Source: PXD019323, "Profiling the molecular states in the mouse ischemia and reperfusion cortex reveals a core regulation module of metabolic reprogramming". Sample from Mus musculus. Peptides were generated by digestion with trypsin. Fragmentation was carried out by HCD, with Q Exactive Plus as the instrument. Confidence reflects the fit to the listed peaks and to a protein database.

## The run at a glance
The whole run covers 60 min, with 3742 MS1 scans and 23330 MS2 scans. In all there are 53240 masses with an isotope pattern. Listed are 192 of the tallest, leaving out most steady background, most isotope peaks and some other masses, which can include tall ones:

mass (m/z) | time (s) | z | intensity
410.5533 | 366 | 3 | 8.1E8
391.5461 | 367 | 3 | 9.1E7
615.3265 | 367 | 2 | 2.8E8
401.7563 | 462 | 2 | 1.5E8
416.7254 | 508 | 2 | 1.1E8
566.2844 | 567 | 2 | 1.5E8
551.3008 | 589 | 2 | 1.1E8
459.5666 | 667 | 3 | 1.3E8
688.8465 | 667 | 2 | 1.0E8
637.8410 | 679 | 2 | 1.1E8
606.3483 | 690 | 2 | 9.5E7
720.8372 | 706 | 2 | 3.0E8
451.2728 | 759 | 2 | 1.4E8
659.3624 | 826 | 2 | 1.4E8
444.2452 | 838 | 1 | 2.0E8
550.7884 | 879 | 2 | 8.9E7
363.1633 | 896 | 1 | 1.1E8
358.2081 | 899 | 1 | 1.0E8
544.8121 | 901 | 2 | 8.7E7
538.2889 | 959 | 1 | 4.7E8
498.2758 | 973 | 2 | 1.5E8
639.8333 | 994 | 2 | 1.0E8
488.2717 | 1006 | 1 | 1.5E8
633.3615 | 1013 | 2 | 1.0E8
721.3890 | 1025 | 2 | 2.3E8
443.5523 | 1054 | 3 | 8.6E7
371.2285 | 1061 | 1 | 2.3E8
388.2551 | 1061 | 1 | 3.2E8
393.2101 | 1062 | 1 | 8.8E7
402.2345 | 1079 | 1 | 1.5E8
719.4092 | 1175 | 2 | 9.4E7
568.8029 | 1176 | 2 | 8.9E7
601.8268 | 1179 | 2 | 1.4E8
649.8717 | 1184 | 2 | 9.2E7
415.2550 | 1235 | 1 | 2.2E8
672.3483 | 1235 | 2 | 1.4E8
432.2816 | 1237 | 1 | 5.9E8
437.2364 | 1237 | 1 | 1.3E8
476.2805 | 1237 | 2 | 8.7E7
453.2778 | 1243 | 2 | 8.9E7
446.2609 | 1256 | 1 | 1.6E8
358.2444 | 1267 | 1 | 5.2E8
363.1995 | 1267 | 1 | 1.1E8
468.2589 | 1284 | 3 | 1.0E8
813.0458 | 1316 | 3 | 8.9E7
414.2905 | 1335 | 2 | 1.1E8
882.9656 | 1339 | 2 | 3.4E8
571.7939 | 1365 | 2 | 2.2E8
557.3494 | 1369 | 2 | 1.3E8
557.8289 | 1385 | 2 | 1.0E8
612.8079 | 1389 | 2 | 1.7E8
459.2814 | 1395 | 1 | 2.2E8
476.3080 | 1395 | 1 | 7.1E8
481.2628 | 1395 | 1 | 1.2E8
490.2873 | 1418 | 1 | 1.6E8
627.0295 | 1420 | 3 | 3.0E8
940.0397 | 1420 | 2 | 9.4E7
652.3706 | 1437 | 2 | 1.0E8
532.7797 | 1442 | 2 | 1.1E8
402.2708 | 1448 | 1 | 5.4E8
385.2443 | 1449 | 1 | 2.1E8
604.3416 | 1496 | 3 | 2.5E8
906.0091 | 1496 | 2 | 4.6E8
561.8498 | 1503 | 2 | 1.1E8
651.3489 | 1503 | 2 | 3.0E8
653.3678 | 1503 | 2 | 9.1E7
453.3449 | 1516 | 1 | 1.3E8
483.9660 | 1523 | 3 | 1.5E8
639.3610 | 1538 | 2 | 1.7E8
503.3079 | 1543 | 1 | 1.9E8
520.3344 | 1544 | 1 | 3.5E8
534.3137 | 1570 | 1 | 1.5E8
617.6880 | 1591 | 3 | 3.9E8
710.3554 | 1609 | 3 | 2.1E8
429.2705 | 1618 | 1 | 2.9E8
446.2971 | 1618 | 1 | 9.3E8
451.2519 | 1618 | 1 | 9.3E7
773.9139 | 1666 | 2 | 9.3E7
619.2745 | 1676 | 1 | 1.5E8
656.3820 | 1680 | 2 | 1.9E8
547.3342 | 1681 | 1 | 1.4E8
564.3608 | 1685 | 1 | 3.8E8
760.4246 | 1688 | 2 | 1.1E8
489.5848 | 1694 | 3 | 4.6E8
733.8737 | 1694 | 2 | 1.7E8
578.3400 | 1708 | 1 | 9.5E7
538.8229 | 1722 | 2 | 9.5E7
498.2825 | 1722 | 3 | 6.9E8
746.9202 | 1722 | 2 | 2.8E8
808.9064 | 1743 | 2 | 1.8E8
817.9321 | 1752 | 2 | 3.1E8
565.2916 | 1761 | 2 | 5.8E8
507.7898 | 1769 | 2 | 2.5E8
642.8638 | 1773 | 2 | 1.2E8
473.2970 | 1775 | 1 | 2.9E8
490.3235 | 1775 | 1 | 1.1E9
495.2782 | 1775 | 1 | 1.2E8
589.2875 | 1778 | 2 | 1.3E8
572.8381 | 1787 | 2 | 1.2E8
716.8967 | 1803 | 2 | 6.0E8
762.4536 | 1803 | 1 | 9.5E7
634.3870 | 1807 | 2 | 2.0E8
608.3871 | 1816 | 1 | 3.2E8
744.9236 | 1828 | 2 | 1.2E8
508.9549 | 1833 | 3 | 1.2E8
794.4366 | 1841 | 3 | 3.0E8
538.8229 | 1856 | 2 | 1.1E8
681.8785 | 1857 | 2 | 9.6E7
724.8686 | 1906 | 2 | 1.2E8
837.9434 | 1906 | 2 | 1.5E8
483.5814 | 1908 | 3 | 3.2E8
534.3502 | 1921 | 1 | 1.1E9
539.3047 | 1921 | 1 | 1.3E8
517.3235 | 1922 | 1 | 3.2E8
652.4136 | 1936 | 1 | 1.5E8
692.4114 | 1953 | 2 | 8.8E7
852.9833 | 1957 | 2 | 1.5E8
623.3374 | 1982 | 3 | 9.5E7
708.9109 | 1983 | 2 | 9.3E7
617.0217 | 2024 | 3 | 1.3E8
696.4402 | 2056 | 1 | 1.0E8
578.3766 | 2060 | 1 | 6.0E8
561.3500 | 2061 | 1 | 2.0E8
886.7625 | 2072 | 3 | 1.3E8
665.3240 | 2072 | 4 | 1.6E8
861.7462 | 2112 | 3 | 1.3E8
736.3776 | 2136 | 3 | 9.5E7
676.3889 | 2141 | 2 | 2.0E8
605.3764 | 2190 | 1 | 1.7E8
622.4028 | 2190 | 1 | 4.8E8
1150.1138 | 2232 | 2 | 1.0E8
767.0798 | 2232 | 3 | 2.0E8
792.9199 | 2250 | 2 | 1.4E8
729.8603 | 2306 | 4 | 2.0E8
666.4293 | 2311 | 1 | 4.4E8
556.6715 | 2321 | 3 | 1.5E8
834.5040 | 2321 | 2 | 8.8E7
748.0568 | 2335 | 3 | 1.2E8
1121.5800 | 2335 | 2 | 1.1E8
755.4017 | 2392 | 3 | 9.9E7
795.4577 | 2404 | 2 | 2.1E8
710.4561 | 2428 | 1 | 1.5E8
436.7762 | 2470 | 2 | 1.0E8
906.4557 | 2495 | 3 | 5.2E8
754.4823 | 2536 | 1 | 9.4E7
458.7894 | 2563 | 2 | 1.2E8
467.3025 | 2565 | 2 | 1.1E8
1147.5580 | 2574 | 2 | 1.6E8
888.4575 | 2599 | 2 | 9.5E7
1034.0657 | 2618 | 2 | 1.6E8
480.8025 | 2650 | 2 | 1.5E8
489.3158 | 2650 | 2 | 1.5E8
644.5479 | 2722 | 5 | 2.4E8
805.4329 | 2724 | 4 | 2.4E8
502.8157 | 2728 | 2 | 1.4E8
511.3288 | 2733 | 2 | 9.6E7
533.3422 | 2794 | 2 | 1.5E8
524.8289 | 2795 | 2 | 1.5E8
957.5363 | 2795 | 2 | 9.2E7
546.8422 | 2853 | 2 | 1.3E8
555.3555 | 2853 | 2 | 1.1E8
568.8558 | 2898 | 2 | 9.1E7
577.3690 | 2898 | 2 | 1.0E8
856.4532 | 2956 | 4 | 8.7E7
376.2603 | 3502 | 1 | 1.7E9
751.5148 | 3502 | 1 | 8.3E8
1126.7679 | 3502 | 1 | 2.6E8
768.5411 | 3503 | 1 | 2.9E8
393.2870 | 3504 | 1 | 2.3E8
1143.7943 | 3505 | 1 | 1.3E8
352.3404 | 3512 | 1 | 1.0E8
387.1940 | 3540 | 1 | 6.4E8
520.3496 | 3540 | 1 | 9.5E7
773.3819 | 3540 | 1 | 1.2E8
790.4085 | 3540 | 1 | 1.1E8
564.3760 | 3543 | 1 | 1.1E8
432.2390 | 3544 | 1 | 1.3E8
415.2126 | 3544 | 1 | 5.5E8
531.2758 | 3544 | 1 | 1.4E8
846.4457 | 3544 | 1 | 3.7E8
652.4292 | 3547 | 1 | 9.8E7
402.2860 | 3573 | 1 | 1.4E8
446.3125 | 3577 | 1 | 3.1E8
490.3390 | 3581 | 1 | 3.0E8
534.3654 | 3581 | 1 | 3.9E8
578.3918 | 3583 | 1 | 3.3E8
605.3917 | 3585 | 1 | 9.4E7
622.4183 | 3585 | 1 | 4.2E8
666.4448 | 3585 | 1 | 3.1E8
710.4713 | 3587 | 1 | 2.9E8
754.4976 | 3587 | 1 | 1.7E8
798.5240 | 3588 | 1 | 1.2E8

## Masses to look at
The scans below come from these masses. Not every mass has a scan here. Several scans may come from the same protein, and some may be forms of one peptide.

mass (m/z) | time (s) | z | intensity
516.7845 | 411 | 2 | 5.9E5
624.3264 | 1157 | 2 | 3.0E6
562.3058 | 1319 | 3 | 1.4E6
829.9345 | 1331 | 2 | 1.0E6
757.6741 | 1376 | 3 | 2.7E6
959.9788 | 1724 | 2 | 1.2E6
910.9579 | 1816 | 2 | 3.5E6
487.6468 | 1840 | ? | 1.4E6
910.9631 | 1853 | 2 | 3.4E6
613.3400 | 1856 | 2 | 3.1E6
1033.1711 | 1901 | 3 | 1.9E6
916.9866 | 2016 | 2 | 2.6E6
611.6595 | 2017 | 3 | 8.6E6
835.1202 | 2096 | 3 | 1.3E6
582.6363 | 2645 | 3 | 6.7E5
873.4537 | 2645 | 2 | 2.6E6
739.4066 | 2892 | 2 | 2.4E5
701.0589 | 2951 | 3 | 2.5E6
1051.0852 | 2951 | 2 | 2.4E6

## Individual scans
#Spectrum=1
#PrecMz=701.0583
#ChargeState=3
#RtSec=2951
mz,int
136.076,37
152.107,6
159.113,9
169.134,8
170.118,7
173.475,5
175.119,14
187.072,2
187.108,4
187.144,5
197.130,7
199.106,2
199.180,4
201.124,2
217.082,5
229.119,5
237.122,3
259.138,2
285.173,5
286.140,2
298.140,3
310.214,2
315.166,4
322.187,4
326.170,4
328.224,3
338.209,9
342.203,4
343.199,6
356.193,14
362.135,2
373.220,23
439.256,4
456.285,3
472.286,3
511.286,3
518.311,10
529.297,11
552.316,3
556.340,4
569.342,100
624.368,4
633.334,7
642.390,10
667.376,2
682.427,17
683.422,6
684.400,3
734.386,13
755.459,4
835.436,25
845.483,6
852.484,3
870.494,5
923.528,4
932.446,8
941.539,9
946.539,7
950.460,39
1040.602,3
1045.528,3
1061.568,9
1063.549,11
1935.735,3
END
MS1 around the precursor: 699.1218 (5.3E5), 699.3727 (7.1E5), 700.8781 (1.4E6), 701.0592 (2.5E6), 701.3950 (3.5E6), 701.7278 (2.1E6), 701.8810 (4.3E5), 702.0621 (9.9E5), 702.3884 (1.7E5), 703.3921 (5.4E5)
What each peak is: y5 (569.34) | imm Y (136.08) | y3 (373.22) | y6 (682.43) | y1 (175.12) | y3-NH3 (356.19) | b4 (529.30) | b5 (642.39) | y9 (1061.57) | b8 (941.54) | a2 (159.11) | int. PV-CO (169.13) | int. PV (197.13) | y8 (946.54) | y7 (845.48) | int. QK[hydroxyisobutyryl] (343.20) | int. LD (229.12) | y5++ (285.17) | b7 (870.49) | int. DT (217.08) | b6 (755.46) | int. LLD (342.20) | b8-H2O (923.53) | b3 (315.17) | b5-H2O (624.37) | b2 (187.11) | b4-H2O (511.29) | b7-H2O (852.48) | b3-NH3 (298.14) | int. QK[hydroxyisobutyryl]L (456.29) | y4 (472.29) | y5-NH3 (552.32) | int. K[hydroxyisobutyryl]L (328.22) | b9 (1040.60) | int. DAV (286.14) | y2-NH3 (259.14) | int. IPV (310.21) | int. LD-CO (201.12) | int. DA (187.07) | int. PT (199.11)
Suggested sequence: SVQK[hydroxyisobutyryl]LLDAVDTYIPVPTR
Conf.: 90%
Other candidates: none
From: Elongation factor Tu, mitochondrial (Tufm, Q8BFR5)

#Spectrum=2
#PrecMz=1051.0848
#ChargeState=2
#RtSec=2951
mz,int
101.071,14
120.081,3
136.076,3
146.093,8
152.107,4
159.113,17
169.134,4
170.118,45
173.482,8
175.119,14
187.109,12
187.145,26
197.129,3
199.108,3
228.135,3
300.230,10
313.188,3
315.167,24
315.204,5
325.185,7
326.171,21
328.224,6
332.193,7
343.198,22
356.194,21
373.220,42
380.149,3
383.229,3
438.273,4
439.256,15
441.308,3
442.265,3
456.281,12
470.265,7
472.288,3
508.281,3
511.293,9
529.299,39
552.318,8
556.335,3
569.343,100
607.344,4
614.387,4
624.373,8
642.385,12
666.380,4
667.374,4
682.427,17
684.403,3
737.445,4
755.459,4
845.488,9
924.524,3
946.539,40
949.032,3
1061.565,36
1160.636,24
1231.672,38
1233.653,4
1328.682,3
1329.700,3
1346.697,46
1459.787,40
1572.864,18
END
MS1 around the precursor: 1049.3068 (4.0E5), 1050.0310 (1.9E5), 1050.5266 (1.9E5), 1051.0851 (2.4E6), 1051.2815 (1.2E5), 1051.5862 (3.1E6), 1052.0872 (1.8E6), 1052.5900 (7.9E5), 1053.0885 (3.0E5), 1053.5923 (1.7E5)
Same neutral mass as scan 1, at another charge and at about the same time. The peaks in common include scan 1's y1, y3, y4, y5, y6, y7, y8 and y9.
What each peak is: y5 (569.34) | y12 (1346.70) | y3 (373.22) | y8 (946.54) | y13 (1459.79) | b4 (529.30) | y11 (1231.67) | y9 (1061.57) | y10 (1160.64) | b3 (315.17) | int. QK[hydroxyisobutyryl] (343.20) | y3-NH3 (356.19) | y14 (1572.86) | a2 (159.11) | y6 (682.43) | y1 (175.12) | imm Q (101.07) | b2 (187.11) | b5 (642.39) | int. QK[hydroxyisobutyryl]L (456.28) | int. K[hydroxyisobutyryl]L-CO (300.23) | y7 (845.49) | b4-H2O (511.29) | b5-H2O (624.37) | y5-NH3 (552.32) | int. K[hydroxyisobutyryl]L (328.22) | int. QK[hydroxyisobutyryl]-CO (315.20) | a5 (614.39) | int. PV-CO (169.13) | int. VQK[hydroxyisobutyryl] (442.27) | int. DTY (380.15) | int. K[hydroxyisobutyryl]LL (441.31) | int. PV (197.13) | y4 (472.29) | y16-H2O++ (949.03) | int. VQ (228.14) | imm Y (136.08) | y12-H2O (1328.68) | int. K[hydroxyisobutyryl]LLD (556.34) | int. PT (199.11)
Suggested sequence: SVQK[hydroxyisobutyryl]LLDAVDTYIPVPTR
Conf.: 90%
Other candidates: none
From: Elongation factor Tu, mitochondrial (Tufm, Q8BFR5)

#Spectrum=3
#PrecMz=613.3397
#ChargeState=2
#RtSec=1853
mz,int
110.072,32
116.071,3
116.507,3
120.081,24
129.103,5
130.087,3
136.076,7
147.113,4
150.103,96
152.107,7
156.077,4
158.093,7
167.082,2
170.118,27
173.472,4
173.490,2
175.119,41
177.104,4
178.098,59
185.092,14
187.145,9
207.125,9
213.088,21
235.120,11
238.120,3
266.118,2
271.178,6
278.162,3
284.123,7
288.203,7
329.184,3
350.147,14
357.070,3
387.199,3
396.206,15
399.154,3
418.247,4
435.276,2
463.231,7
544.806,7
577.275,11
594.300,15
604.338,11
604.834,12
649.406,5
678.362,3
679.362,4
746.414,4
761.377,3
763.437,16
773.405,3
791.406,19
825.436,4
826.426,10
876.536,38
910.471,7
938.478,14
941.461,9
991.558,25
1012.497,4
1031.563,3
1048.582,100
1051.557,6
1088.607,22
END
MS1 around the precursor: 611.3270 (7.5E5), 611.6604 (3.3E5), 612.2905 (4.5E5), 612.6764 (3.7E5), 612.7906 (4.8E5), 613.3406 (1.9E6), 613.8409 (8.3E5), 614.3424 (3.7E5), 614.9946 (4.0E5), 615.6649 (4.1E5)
What each peak is: nothing assigned
Suggested sequence: no reliable match

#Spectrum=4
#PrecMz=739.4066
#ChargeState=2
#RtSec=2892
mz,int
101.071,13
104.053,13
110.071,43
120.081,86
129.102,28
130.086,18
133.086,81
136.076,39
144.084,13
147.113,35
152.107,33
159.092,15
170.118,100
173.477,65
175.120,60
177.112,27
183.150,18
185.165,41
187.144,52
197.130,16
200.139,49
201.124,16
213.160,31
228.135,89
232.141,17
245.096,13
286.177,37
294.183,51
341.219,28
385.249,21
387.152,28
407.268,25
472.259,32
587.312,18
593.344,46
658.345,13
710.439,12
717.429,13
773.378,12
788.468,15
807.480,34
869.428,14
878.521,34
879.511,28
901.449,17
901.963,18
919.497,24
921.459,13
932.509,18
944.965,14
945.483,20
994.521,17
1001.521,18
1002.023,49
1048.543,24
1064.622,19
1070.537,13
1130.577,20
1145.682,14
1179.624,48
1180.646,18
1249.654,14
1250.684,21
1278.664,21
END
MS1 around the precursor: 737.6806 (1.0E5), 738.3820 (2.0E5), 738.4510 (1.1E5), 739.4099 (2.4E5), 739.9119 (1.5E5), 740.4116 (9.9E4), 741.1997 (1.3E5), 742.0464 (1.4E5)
What each peak is: b3 (228.14) | imm F (120.08) | y2 (294.18) | a3 (200.14) | y4 (593.34) | y1 (147.11) | y5 (807.48) | y6 (878.52) | int. AK[hydroxyisobutyryl]W (472.26) | y1-H2O (129.10) | y3 (407.27) | y10 (1250.68) | int. VAK[hydroxyisobutyryl] (385.25) | y8 (1064.62) | y1-NH3 (130.09) | imm W (159.09)
Suggested sequence: GGIADSVAK[hydroxyisobutyryl]WIFK
Conf.: 90%
Other candidates: none
From: Rab3 GTPase-activating protein non-catalytic subunit (Rab3gap2, Q8BMG7)

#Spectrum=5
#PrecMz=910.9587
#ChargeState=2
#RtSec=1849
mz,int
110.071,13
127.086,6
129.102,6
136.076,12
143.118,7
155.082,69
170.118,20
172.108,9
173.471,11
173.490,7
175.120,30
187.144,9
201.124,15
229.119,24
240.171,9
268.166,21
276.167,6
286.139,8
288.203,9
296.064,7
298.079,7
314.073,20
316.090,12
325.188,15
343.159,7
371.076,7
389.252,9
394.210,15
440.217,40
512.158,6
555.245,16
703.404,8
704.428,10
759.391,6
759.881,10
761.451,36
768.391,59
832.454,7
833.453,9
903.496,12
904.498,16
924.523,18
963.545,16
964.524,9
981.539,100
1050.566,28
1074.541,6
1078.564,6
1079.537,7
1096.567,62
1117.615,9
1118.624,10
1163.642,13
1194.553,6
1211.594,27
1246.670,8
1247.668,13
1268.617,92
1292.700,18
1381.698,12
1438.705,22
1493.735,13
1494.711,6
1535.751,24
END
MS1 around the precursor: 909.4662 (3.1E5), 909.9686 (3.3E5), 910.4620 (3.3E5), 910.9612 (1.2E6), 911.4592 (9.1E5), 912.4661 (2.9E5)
What each peak is: y8 (981.54) | y11 (1268.62) | int. PG (155.08) | y9 (1096.57) | y14++ (768.39) | b5 (440.22) | y6 (761.45) | y1 (175.12) | y10 (1211.59) | int. DI (229.12) | y14 (1535.75) | y13 (1438.71) | int. IPG (268.17) | y7 (924.52) | int. PGLGDD (555.25) | y8-H2O (963.55) | int. PGLG (325.19) | int. DI-CO (201.12) | imm Y (136.08) | y12 (1381.70) | y14-NH3++ (759.88) | y5 (704.43) | y2 (288.20) | y3 (389.25) | y8-NH3 (964.52) | b3 (286.14) | y9-NH3 (1079.54) | y9-H2O (1078.56) | y14-H2O++ (759.39) | int. PG-CO (127.09) | y10-NH3 (1194.55)
Suggested sequence: GDIPGLGDDGYGTK[hydroxyisobutyryl]TLR
Conf.: 90%
Other candidates: none
From: Disks large homolog 2 (Dlg2, Q91XM9)

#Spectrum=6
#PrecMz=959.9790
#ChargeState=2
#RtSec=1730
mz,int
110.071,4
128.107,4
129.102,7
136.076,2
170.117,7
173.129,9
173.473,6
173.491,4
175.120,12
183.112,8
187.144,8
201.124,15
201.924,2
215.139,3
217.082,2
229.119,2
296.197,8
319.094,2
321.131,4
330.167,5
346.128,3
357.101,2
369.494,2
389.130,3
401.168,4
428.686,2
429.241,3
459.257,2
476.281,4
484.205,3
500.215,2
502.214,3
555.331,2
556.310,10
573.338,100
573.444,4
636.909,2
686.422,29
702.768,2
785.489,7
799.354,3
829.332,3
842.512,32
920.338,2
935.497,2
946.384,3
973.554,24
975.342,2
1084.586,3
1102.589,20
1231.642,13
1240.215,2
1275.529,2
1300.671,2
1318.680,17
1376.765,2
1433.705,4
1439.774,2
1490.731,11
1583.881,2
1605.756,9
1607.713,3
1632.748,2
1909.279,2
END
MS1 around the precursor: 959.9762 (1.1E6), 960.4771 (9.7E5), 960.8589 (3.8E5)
What each peak is: y4 (573.34) | y7 (842.51) | y5 (686.42) | y8 (973.55) | y9 (1102.59) | y11 (1318.68) | b2 (201.12) | y10 (1231.64) | y1 (175.12) | y13 (1490.73) | y4-NH3 (556.31) | y14 (1605.76) | a2 (173.13) | int. TL-CO (187.14) | b2-H2O (183.11) | b3-H2O (296.20) | y6 (785.49) | int. TLD (330.17) | y12 (1433.71) | y3 (476.28) | int. LDGD (401.17) | int. TL (215.14) | int. SEE (346.13) | int. GDSE (389.13) | y9-H2O (1084.59) | b8-H2O (799.35) | b4 (429.24) | y4-H2O (555.33) | int. LD (229.12) | y11-H2O (1300.67) | y3-NH3 (459.26) | int. SE (217.08)
Suggested sequence: VTLDGDSEEMGVIPSK[hydroxyisobutyryl]R
Conf.: 90%
Other candidates: none
From: Disks large homolog 2 (Dlg2, Q91XM9)

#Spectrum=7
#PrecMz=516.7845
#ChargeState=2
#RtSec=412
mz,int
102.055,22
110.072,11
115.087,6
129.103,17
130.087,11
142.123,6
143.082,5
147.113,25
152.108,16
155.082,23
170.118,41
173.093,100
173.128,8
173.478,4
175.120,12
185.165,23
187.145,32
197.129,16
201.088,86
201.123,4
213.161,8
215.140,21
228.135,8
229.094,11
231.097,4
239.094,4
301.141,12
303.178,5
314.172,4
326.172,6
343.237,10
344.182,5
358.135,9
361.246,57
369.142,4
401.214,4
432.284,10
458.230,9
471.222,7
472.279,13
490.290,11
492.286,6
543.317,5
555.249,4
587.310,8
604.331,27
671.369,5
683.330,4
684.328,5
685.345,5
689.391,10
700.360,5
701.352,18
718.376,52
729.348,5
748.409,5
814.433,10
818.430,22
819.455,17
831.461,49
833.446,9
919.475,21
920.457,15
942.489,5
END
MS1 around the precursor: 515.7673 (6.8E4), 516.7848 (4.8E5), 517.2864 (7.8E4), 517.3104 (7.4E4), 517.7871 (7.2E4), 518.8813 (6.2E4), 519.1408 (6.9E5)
What each peak is: y2 (361.25) | a2 (187.15) | y1 (147.11) | y6 (818.43) | imm E (102.06) | y7 (919.48) | b2 (215.14) | y1-H2O (129.10) | b2-H2O (197.13) | y1-NH3 (130.09) | y5 (689.39) | y3 (432.28) | y2-H2O (343.24) | b3-H2O (326.17) | y5-H2O (671.37) | b3 (344.18) | y4-NH3 (543.32)
Suggested sequence: LTEEQAK[hydroxyisobutyryl]K
Conf.: 90%
Other candidates: none
From: Disks large homolog 2 (Dlg2, Q91XM9)

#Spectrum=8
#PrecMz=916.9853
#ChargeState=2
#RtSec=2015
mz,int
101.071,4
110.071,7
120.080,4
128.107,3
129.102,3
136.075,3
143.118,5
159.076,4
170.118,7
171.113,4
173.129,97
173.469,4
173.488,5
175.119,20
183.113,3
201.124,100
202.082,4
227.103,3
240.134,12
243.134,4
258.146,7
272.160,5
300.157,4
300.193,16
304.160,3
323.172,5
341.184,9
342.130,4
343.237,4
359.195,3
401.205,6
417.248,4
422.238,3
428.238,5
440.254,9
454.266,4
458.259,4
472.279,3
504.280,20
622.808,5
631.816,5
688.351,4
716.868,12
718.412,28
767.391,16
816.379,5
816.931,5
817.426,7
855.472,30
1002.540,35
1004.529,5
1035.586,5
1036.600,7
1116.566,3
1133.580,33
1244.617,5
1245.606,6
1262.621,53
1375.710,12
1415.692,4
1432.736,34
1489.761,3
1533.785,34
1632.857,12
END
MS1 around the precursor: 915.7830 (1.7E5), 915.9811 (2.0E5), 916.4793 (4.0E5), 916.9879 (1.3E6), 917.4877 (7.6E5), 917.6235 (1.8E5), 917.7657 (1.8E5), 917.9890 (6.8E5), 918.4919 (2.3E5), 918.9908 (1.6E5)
What each peak is: b2 (201.12) | a2 (173.13) | y9 (1262.62) | y7 (1002.54) | y11 (1432.74) | y12 (1533.79) | y8 (1133.58) | y6 (855.47) | y5 (718.41) | y4 (504.28) | y1 (175.12) | y12++ (767.39) | b3 (300.19) | y13 (1632.86) | y11++ (716.87) | int. VTG-H2O (240.13) | y10 (1375.71) | b5-H2O (440.25) | imm H (110.07) | y13++ iso1 (817.43) | int. VTG (258.15) | y9-NH3 (1245.61) | int. TGIE (401.21) | y9-H2O (1244.62) | y13++ (816.93) | int. GI-CO (143.12) | int. TGI (272.16) | y9-H2O++ (622.81) | y9++ (631.82) | y10++ (688.35) | imm F (120.08) | b5 (458.26) | int. GI (171.11) | y11-NH3 (1415.69) | y3 (417.25) | int. IE (243.13) | int. GIE (300.16) | int. TG (159.08) | y2 (304.16) | b2-H2O (183.11) | y8-NH3 (1116.57)
Suggested sequence: TVVTGIEMFHK[hydroxyisobutyryl]SLER
Conf.: 90%
Other candidates: none
From: Elongation factor Tu, mitochondrial (Tufm, Q8BFR5)

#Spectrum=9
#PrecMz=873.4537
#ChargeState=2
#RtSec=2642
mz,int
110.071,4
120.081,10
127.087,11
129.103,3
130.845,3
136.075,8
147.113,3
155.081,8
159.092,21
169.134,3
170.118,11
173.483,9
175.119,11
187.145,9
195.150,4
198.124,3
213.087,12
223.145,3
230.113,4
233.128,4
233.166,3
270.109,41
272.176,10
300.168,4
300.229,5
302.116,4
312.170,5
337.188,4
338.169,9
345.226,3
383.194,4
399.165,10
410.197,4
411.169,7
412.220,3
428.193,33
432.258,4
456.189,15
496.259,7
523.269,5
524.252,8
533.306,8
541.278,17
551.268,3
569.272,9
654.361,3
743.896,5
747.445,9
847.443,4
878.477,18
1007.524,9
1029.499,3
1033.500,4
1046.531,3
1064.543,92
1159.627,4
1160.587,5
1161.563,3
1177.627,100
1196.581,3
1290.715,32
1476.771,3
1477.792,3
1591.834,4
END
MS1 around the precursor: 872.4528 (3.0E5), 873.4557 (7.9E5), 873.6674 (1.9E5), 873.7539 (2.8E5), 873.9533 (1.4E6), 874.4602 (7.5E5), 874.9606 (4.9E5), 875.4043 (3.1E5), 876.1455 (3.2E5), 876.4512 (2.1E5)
What each peak is: y10 (1177.63) | y9 (1064.54) | b3 (270.11) | a4 (428.19) | y11 (1290.72) | imm W (159.09) | y7 (878.48) | a5 (541.28) | b4 (456.19) | int. PD (213.09) | a2 (127.09) | y1 (175.12) | int. PDW (399.17) | y8 (1007.52) | b5 (569.27) | y6 (747.45) | y5 (533.31) | b2 (155.08) | y10-H2O (1159.63) | y13 (1591.83) | y4 (432.26) | int. DW (302.12) | y9-H2O (1046.53) | b10-NH3 (1196.58) | b5-H2O (551.27) | y3 (345.23)
Suggested sequence: GPDWILGEMK[hydroxyisobutyryl]TSGLR
Conf.: 90%
Other candidates: none
From: NADH dehydrogenase [ubiquinone] flavoprotein 1, mitochondrial (Ndufv1, Q91YT0)

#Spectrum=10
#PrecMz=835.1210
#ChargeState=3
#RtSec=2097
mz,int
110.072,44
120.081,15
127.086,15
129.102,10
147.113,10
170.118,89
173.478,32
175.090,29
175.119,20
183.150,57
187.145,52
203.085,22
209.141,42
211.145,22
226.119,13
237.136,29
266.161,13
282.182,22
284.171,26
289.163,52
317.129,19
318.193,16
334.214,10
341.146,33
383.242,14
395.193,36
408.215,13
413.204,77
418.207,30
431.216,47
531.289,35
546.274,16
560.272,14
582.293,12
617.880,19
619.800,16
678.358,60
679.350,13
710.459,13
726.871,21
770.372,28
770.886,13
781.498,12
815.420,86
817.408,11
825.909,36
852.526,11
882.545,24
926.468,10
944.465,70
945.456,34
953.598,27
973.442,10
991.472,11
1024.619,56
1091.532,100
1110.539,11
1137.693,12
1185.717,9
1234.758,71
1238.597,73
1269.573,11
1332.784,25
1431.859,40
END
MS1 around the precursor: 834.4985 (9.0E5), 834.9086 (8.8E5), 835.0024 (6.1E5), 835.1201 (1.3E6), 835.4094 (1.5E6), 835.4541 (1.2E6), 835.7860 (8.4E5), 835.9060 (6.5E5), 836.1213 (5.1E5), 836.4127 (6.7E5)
What each peak is: y11 (1234.76) | y9 (1024.62) | imm H (110.07) | a2 (175.09) | y2 (284.17) | y7 (882.55) | b2 (203.09) | b3 (317.13) | y11++ (617.88) | y3 (383.24) | y2-H2O (266.16) | y5 (710.46) | y10 (1137.69) | y6 (781.50) | y1-H2O (129.10) | y1 (147.11)
Suggested sequence: AMNPQDLQNTGVPIAATAK[hydroxyisobutyryl]LVHK
Conf.: 90%
Other candidates: none
From: Rab3 GTPase-activating protein non-catalytic subunit (Rab3gap2, Q8BMG7)

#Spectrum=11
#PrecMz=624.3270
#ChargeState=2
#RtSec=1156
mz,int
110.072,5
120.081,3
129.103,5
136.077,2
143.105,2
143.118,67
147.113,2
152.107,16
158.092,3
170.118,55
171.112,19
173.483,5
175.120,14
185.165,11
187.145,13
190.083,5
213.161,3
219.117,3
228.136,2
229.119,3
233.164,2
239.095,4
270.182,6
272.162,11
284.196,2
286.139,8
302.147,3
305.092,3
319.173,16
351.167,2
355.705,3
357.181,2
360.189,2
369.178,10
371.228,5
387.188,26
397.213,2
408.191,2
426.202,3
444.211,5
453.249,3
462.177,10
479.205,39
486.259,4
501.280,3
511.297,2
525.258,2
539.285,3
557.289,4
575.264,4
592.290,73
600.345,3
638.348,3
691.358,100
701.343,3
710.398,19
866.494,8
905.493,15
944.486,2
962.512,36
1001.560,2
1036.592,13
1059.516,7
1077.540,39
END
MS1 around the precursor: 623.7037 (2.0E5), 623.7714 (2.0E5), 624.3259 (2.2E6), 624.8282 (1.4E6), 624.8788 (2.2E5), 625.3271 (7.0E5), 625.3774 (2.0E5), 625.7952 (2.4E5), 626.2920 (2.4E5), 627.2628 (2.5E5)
What each peak is: y6 (691.36) | y5 (592.29) | a2 (143.12) | y9 (1077.54) | y4 (479.21) | y8 (962.51) | int. DGK[hydroxyisobutyryl] (387.19) | b2 (171.11) | y3 (319.17) | y7 (905.49) | y1 (175.12) | int. VI-CO (185.17) | int. GK[hydroxyisobutyryl] (272.16) | y4-NH3 (462.18) | b3 (286.14) | int. GK[hydroxyisobutyryl]V (371.23) | int. DGK[hydroxyisobutyryl]V (486.26) | y5-NH3 (575.26) | int. VI (213.16) | y3-NH3 (302.15) | y1-NH3 (158.09) | b5-H2O (539.29) | int. C[Carbamidomethyl]GS (305.09) | int. LD (229.12) | y7++ (453.25) | b6-H2O (638.35)
Suggested sequence: GLDGK[hydroxyisobutyryl]VIC[Carbamidomethyl]GSR
Conf.: 90%
Other candidates: none
From: Serine/arginine-rich splicing factor 7 (Srsf7, Q8BL97)

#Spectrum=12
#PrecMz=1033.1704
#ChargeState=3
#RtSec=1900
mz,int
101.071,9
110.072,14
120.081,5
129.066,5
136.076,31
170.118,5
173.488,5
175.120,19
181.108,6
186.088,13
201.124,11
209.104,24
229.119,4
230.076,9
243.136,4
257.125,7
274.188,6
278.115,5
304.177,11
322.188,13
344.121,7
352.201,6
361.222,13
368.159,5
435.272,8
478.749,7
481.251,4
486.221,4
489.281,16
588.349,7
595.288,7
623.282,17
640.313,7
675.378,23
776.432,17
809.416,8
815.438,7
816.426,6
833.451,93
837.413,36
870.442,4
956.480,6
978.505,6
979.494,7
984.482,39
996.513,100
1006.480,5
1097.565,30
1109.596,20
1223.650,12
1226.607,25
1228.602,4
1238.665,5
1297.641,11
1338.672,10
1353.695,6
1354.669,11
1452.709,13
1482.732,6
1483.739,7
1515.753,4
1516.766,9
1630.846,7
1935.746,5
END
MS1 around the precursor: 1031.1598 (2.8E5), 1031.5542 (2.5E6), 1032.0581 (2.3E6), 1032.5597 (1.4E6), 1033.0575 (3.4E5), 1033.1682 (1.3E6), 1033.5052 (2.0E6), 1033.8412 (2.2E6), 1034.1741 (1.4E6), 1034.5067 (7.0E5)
What each peak is: y9 (996.51) | y8 (833.45) | b7 (984.48) | b6 (837.41) | imm Y (136.08) | b8 (1097.57) | b9 (1226.61) | y6 (675.38) | y10 (1109.60) | y1 (175.12) | b5 (623.28) | y7 (776.43) | y4 (489.28) | imm H (110.07) | y3 (361.22) | y13 (1452.71) | int. GQ (186.09) | y11 (1223.65) | b10 (1297.64) | a2 (201.12) | b11 (1354.67) | y12 (1338.67) | int. ND (230.08) | imm Q (101.07) | a6 (809.42) | b12 iso1 (1483.74) | int. NDN (344.12) | y9-NH3 (979.49) | y8-H2O (815.44) | int. AGQ (257.13) | a5 (595.29) | b10-H2O++ (640.31) | y5 (588.35) | int. HK[hydroxyisobutyryl] (352.20) | y9-H2O (978.51) | b12 (1482.73) | y2 (274.19) | y8-NH3 (816.43) | int. AG (129.07) | int. YN (278.12) | imm F (120.08) | b2 (229.12) | int. IE (243.14) | b4 (486.22)
Suggested sequence: DIQEHK[hydroxyisobutyryl]FIEAGQYNDNLYGTSVQSVR
Conf.: 90%
Other candidates: none
From: Disks large homolog 2 (Dlg2, Q91XM9)

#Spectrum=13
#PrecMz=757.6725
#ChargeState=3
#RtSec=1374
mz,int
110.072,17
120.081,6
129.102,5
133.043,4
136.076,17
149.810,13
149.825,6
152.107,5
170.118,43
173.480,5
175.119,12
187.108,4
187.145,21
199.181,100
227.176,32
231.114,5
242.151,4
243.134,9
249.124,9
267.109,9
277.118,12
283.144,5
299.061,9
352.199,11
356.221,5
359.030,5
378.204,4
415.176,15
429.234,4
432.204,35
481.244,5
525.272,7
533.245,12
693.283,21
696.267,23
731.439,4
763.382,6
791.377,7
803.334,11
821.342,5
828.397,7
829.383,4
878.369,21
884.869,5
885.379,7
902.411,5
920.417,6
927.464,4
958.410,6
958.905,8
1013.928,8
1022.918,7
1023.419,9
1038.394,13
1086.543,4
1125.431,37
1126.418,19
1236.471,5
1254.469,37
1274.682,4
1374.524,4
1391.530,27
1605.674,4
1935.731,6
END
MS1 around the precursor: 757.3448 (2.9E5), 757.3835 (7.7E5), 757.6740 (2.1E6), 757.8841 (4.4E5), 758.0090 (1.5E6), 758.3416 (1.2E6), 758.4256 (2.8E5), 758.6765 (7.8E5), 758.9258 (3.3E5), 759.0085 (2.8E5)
What each peak is: a2 (199.18) | y10 (1254.47) | y9 (1125.43) | y3 (432.20) | b2 (227.18) | y11 (1391.53) | y11++ (696.27) | y5 (693.28) | y7 (878.37) | imm Y (136.08) | imm H (110.07) | y3-NH3 (415.18) | y8 (1038.39) | int. EF (277.12) | y1 (175.12) | y12++ (803.33) | int. K[hydroxyisobutyryl]H (352.20) | int. IE (243.13) | int. EF-CO (249.12) | int. HE (267.11) | y15++ iso1 (1023.42) | y14++ iso1 (958.91) | int. FYK[hydroxyisobutyryl] (525.27) | y13++ iso1 (885.38) | y15++ (1022.92) | b14++ (920.42) | imm F (120.08) | y14++ (958.41) | b3 (356.22) | y10-H2O (1236.47) | int. K[hydroxyisobutyryl]HE (481.24) | y13++ (884.87) | y6 (821.34) | imm C(cam) (133.04) | int. YK[hydroxyisobutyryl] (378.20) | y12 (1605.67)
Suggested sequence: LIEFYK[hydroxyisobutyryl]HESC[Carbamidomethyl]GQC[Carbamidomethyl]TPC[Carbamidomethyl]R
Conf.: 90%
Other candidates: none
From: NADH dehydrogenase [ubiquinone] flavoprotein 1, mitochondrial (Ndufv1, Q91YT0)

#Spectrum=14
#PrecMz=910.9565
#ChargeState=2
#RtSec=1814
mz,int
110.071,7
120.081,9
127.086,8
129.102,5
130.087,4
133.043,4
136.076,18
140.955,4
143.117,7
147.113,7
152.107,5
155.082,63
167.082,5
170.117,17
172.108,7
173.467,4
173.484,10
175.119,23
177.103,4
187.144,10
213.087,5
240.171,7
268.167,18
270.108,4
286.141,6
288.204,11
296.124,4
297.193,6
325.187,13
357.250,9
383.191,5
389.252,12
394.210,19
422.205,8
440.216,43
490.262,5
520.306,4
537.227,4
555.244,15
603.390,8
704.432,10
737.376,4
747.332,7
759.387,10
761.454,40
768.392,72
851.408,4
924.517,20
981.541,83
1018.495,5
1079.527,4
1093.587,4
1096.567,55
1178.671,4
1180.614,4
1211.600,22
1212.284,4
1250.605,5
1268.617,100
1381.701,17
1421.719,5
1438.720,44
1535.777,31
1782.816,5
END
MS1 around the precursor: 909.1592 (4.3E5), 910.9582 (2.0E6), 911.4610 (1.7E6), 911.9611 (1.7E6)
Same precursor as scan 5. Recurring here: scan 5's y8, y9, y10, y11, y12, y13, y14 and y14++.
What each peak is: y11 (1268.62) | y8 (981.54) | y14++ (768.39) | int. PG (155.08) | y9 (1096.57) | y13 (1438.72) | b5 (440.22) | y6 (761.45) | y14 (1535.78) | y1 (175.12) | y10 (1211.60) | y7 (924.52) | imm Y (136.08) | int. IPG (268.17) | y12 (1381.70) | int. PGLGDD (555.24) | int. PGLG (325.19) | y3 (389.25) | y2 (288.20) | y5 (704.43) | y14-H2O++ (759.39) | y4 (603.39) | int. PG-CO (127.09) | b5-H2O (422.21) | b3 (286.14) | y11-H2O (1250.61) | b4 (383.19)
Suggested sequence: GDIPGLGDDGYGTK[hydroxyisobutyryl]TLR
Conf.: 90%
Other candidates: none
From: Disks large homolog 2 (Dlg2, Q91XM9)

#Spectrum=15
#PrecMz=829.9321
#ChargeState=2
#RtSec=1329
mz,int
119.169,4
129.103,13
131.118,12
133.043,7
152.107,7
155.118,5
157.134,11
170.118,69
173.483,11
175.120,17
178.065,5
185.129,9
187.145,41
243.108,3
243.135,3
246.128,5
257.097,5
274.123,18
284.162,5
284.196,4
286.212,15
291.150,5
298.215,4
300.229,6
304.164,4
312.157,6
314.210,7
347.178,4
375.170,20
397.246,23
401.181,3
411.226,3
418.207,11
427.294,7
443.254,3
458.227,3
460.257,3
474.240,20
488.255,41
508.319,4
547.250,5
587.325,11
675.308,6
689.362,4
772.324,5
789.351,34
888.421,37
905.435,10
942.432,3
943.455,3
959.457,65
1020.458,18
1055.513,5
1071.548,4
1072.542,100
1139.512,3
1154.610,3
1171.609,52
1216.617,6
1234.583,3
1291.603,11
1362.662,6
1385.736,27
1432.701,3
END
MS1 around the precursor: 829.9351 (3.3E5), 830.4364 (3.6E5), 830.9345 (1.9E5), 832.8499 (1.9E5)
What each peak is: y9 (1072.54) | y8 (959.46) | y10 (1171.61) | b3 (488.26) | y7 (888.42) | y6 (789.35) | y11 (1385.74) | int. C[Carbamidomethyl]K[hydroxyisobutyryl]V (474.24) | int. C[Carbamidomethyl]K[hydroxyisobutyryl] (375.17) | b2 (274.12) | y1 (175.12) | int. K[hydroxyisobutyryl]V-CO (286.21) | y3 (418.21) | b4 (587.33) | int. LA-CO (157.13) | int. LA (185.13) | imm C(cam) (133.04) | int. K[hydroxyisobutyryl]VL (427.29) | int. K[hydroxyisobutyryl]V (314.21) | y5 (675.31) | y9-NH3 (1055.51) | y4 (547.25) | a2 (246.13) | y6-NH3 (772.32) | int. C[Carbamidomethyl]K[hydroxyisobutyryl]-CO (347.18) | y2 (304.16) | int. VLA (284.20) | y8-NH3 (942.43) | a3 (460.26) | int. NQ (243.11) | y3-NH3 (401.18)
Suggested sequence: IC[Carbamidomethyl]K[hydroxyisobutyryl]VLAVNQENER
Conf.: 90%
Other candidates: none
From: Alpha-actinin-2 (Actn2, Q9JI91)

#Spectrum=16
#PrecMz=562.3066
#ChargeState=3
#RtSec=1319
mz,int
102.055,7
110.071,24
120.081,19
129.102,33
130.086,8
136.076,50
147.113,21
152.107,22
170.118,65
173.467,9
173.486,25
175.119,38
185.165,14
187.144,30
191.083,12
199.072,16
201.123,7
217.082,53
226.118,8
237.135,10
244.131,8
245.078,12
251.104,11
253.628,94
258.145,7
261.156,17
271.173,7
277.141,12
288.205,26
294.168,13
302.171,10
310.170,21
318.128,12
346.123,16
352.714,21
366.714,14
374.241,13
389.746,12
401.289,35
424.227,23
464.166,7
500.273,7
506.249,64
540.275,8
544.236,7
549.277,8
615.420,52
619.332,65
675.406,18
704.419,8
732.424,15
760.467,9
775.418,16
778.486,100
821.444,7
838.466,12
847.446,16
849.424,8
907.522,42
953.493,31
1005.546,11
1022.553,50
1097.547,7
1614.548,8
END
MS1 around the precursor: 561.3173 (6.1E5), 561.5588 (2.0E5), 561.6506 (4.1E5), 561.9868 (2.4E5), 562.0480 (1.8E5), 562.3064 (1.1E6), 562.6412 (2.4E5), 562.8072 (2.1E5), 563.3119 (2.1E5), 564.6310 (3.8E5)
What each peak is: b4++ (253.63) | b5 (619.33) | b4 (506.25) | imm Y (136.08) | y1-H2O (129.10) | y7 (953.49) | imm H (110.07) | b7++ (424.23) | b5++ (310.17) | y1 (147.11) | y5 (675.41) | y2 (261.16) | b7 (847.45) | b6 (732.42) | b6++ (366.71) | b2 (294.17) | y3 (374.24) | y6 (838.47) | b2-NH3 (277.14) | y1-NH3 (130.09) | a6 (704.42) | y2-NH3 (244.13) | b9++ (549.28) | b9-H2O++ (540.28) | y6-NH3 (821.44) | b9 (1097.55)
Suggested sequence: HRPDLIDYSK[hydroxyisobutyryl]LNK
Conf.: 90%
Other candidates: none
From: Alpha-actinin-2 (Actn2, Q9JI91)

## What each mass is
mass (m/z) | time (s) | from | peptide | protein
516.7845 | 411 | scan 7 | LTEEQAK[hydroxyisobutyryl]K | Dlg2
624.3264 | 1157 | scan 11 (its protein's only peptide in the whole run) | GLDGK[hydroxyisobutyryl]VIC[Carbamidomethyl]GSR | Srsf7 (rests on one peptide)
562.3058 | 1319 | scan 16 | HRPDLIDYSK[hydroxyisobutyryl]LNK | Actn2
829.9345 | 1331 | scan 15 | IC[Carbamidomethyl]K[hydroxyisobutyryl]VLAVNQENER | Actn2
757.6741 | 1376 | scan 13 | LIEFYK[hydroxyisobutyryl]HESC[Carbamidomethyl]GQC[Carbamidomethyl]TPC[Carbamidomethyl]R | Ndufv1
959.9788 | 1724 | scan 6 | VTLDGDSEEMGVIPSK[hydroxyisobutyryl]R | Dlg2
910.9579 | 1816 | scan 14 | GDIPGLGDDGYGTK[hydroxyisobutyryl]TLR | Dlg2
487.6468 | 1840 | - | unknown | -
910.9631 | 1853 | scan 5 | GDIPGLGDDGYGTK[hydroxyisobutyryl]TLR | Dlg2
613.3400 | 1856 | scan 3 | unknown | -
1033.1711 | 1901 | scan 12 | DIQEHK[hydroxyisobutyryl]FIEAGQYNDNLYGTSVQSVR | Dlg2
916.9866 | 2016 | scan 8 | TVVTGIEMFHK[hydroxyisobutyryl]SLER | Tufm
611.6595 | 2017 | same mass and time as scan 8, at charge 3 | TVVTGIEMFHK[hydroxyisobutyryl]SLER | Tufm
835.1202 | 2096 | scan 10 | AMNPQDLQNTGVPIAATAK[hydroxyisobutyryl]LVHK | Rab3gap2
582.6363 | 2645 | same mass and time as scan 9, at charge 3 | GPDWILGEMK[hydroxyisobutyryl]TSGLR | Ndufv1
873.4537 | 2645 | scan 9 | GPDWILGEMK[hydroxyisobutyryl]TSGLR | Ndufv1
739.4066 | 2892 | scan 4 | GGIADSVAK[hydroxyisobutyryl]WIFK | Rab3gap2
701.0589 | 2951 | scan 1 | SVQK[hydroxyisobutyryl]LLDAVDTYIPVPTR | Tufm
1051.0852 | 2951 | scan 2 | SVQK[hydroxyisobutyryl]LLDAVDTYIPVPTR | Tufm

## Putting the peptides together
- Scans 1, 2 and 8: 2 peptides of Elongation factor Tu, mitochondrial (Tufm, Q8BFR5). These scans cover residues 235-252 and 301-315 of its 452 residues.
- Scans 4 and 10: 2 peptides of Rab3 GTPase-activating protein non-catalytic subunit (Rab3gap2, Q8BMG7). These scans cover residues 934-946 and 1316-1338 of its 1366 residues.
- Scans 5, 6, 7, 12 and 14: 4 peptides of Disks large homolog 2 (Dlg2, Q91XM9). These scans cover residues 584-600, 626-642, 720-745 and 793-800 of its 852 residues.
- Scans 9 and 13: 2 peptides of NADH dehydrogenase [ubiquinone] flavoprotein 1, mitochondrial (Ndufv1, Q91YT0). These scans cover residues 72-86 and 370-386 of its 464 residues.
- Scans 15 and 16: 2 peptides of Alpha-actinin-2 (Actn2, Q9JI91). These scans cover residues 193-205 and 269-281 of its 894 residues.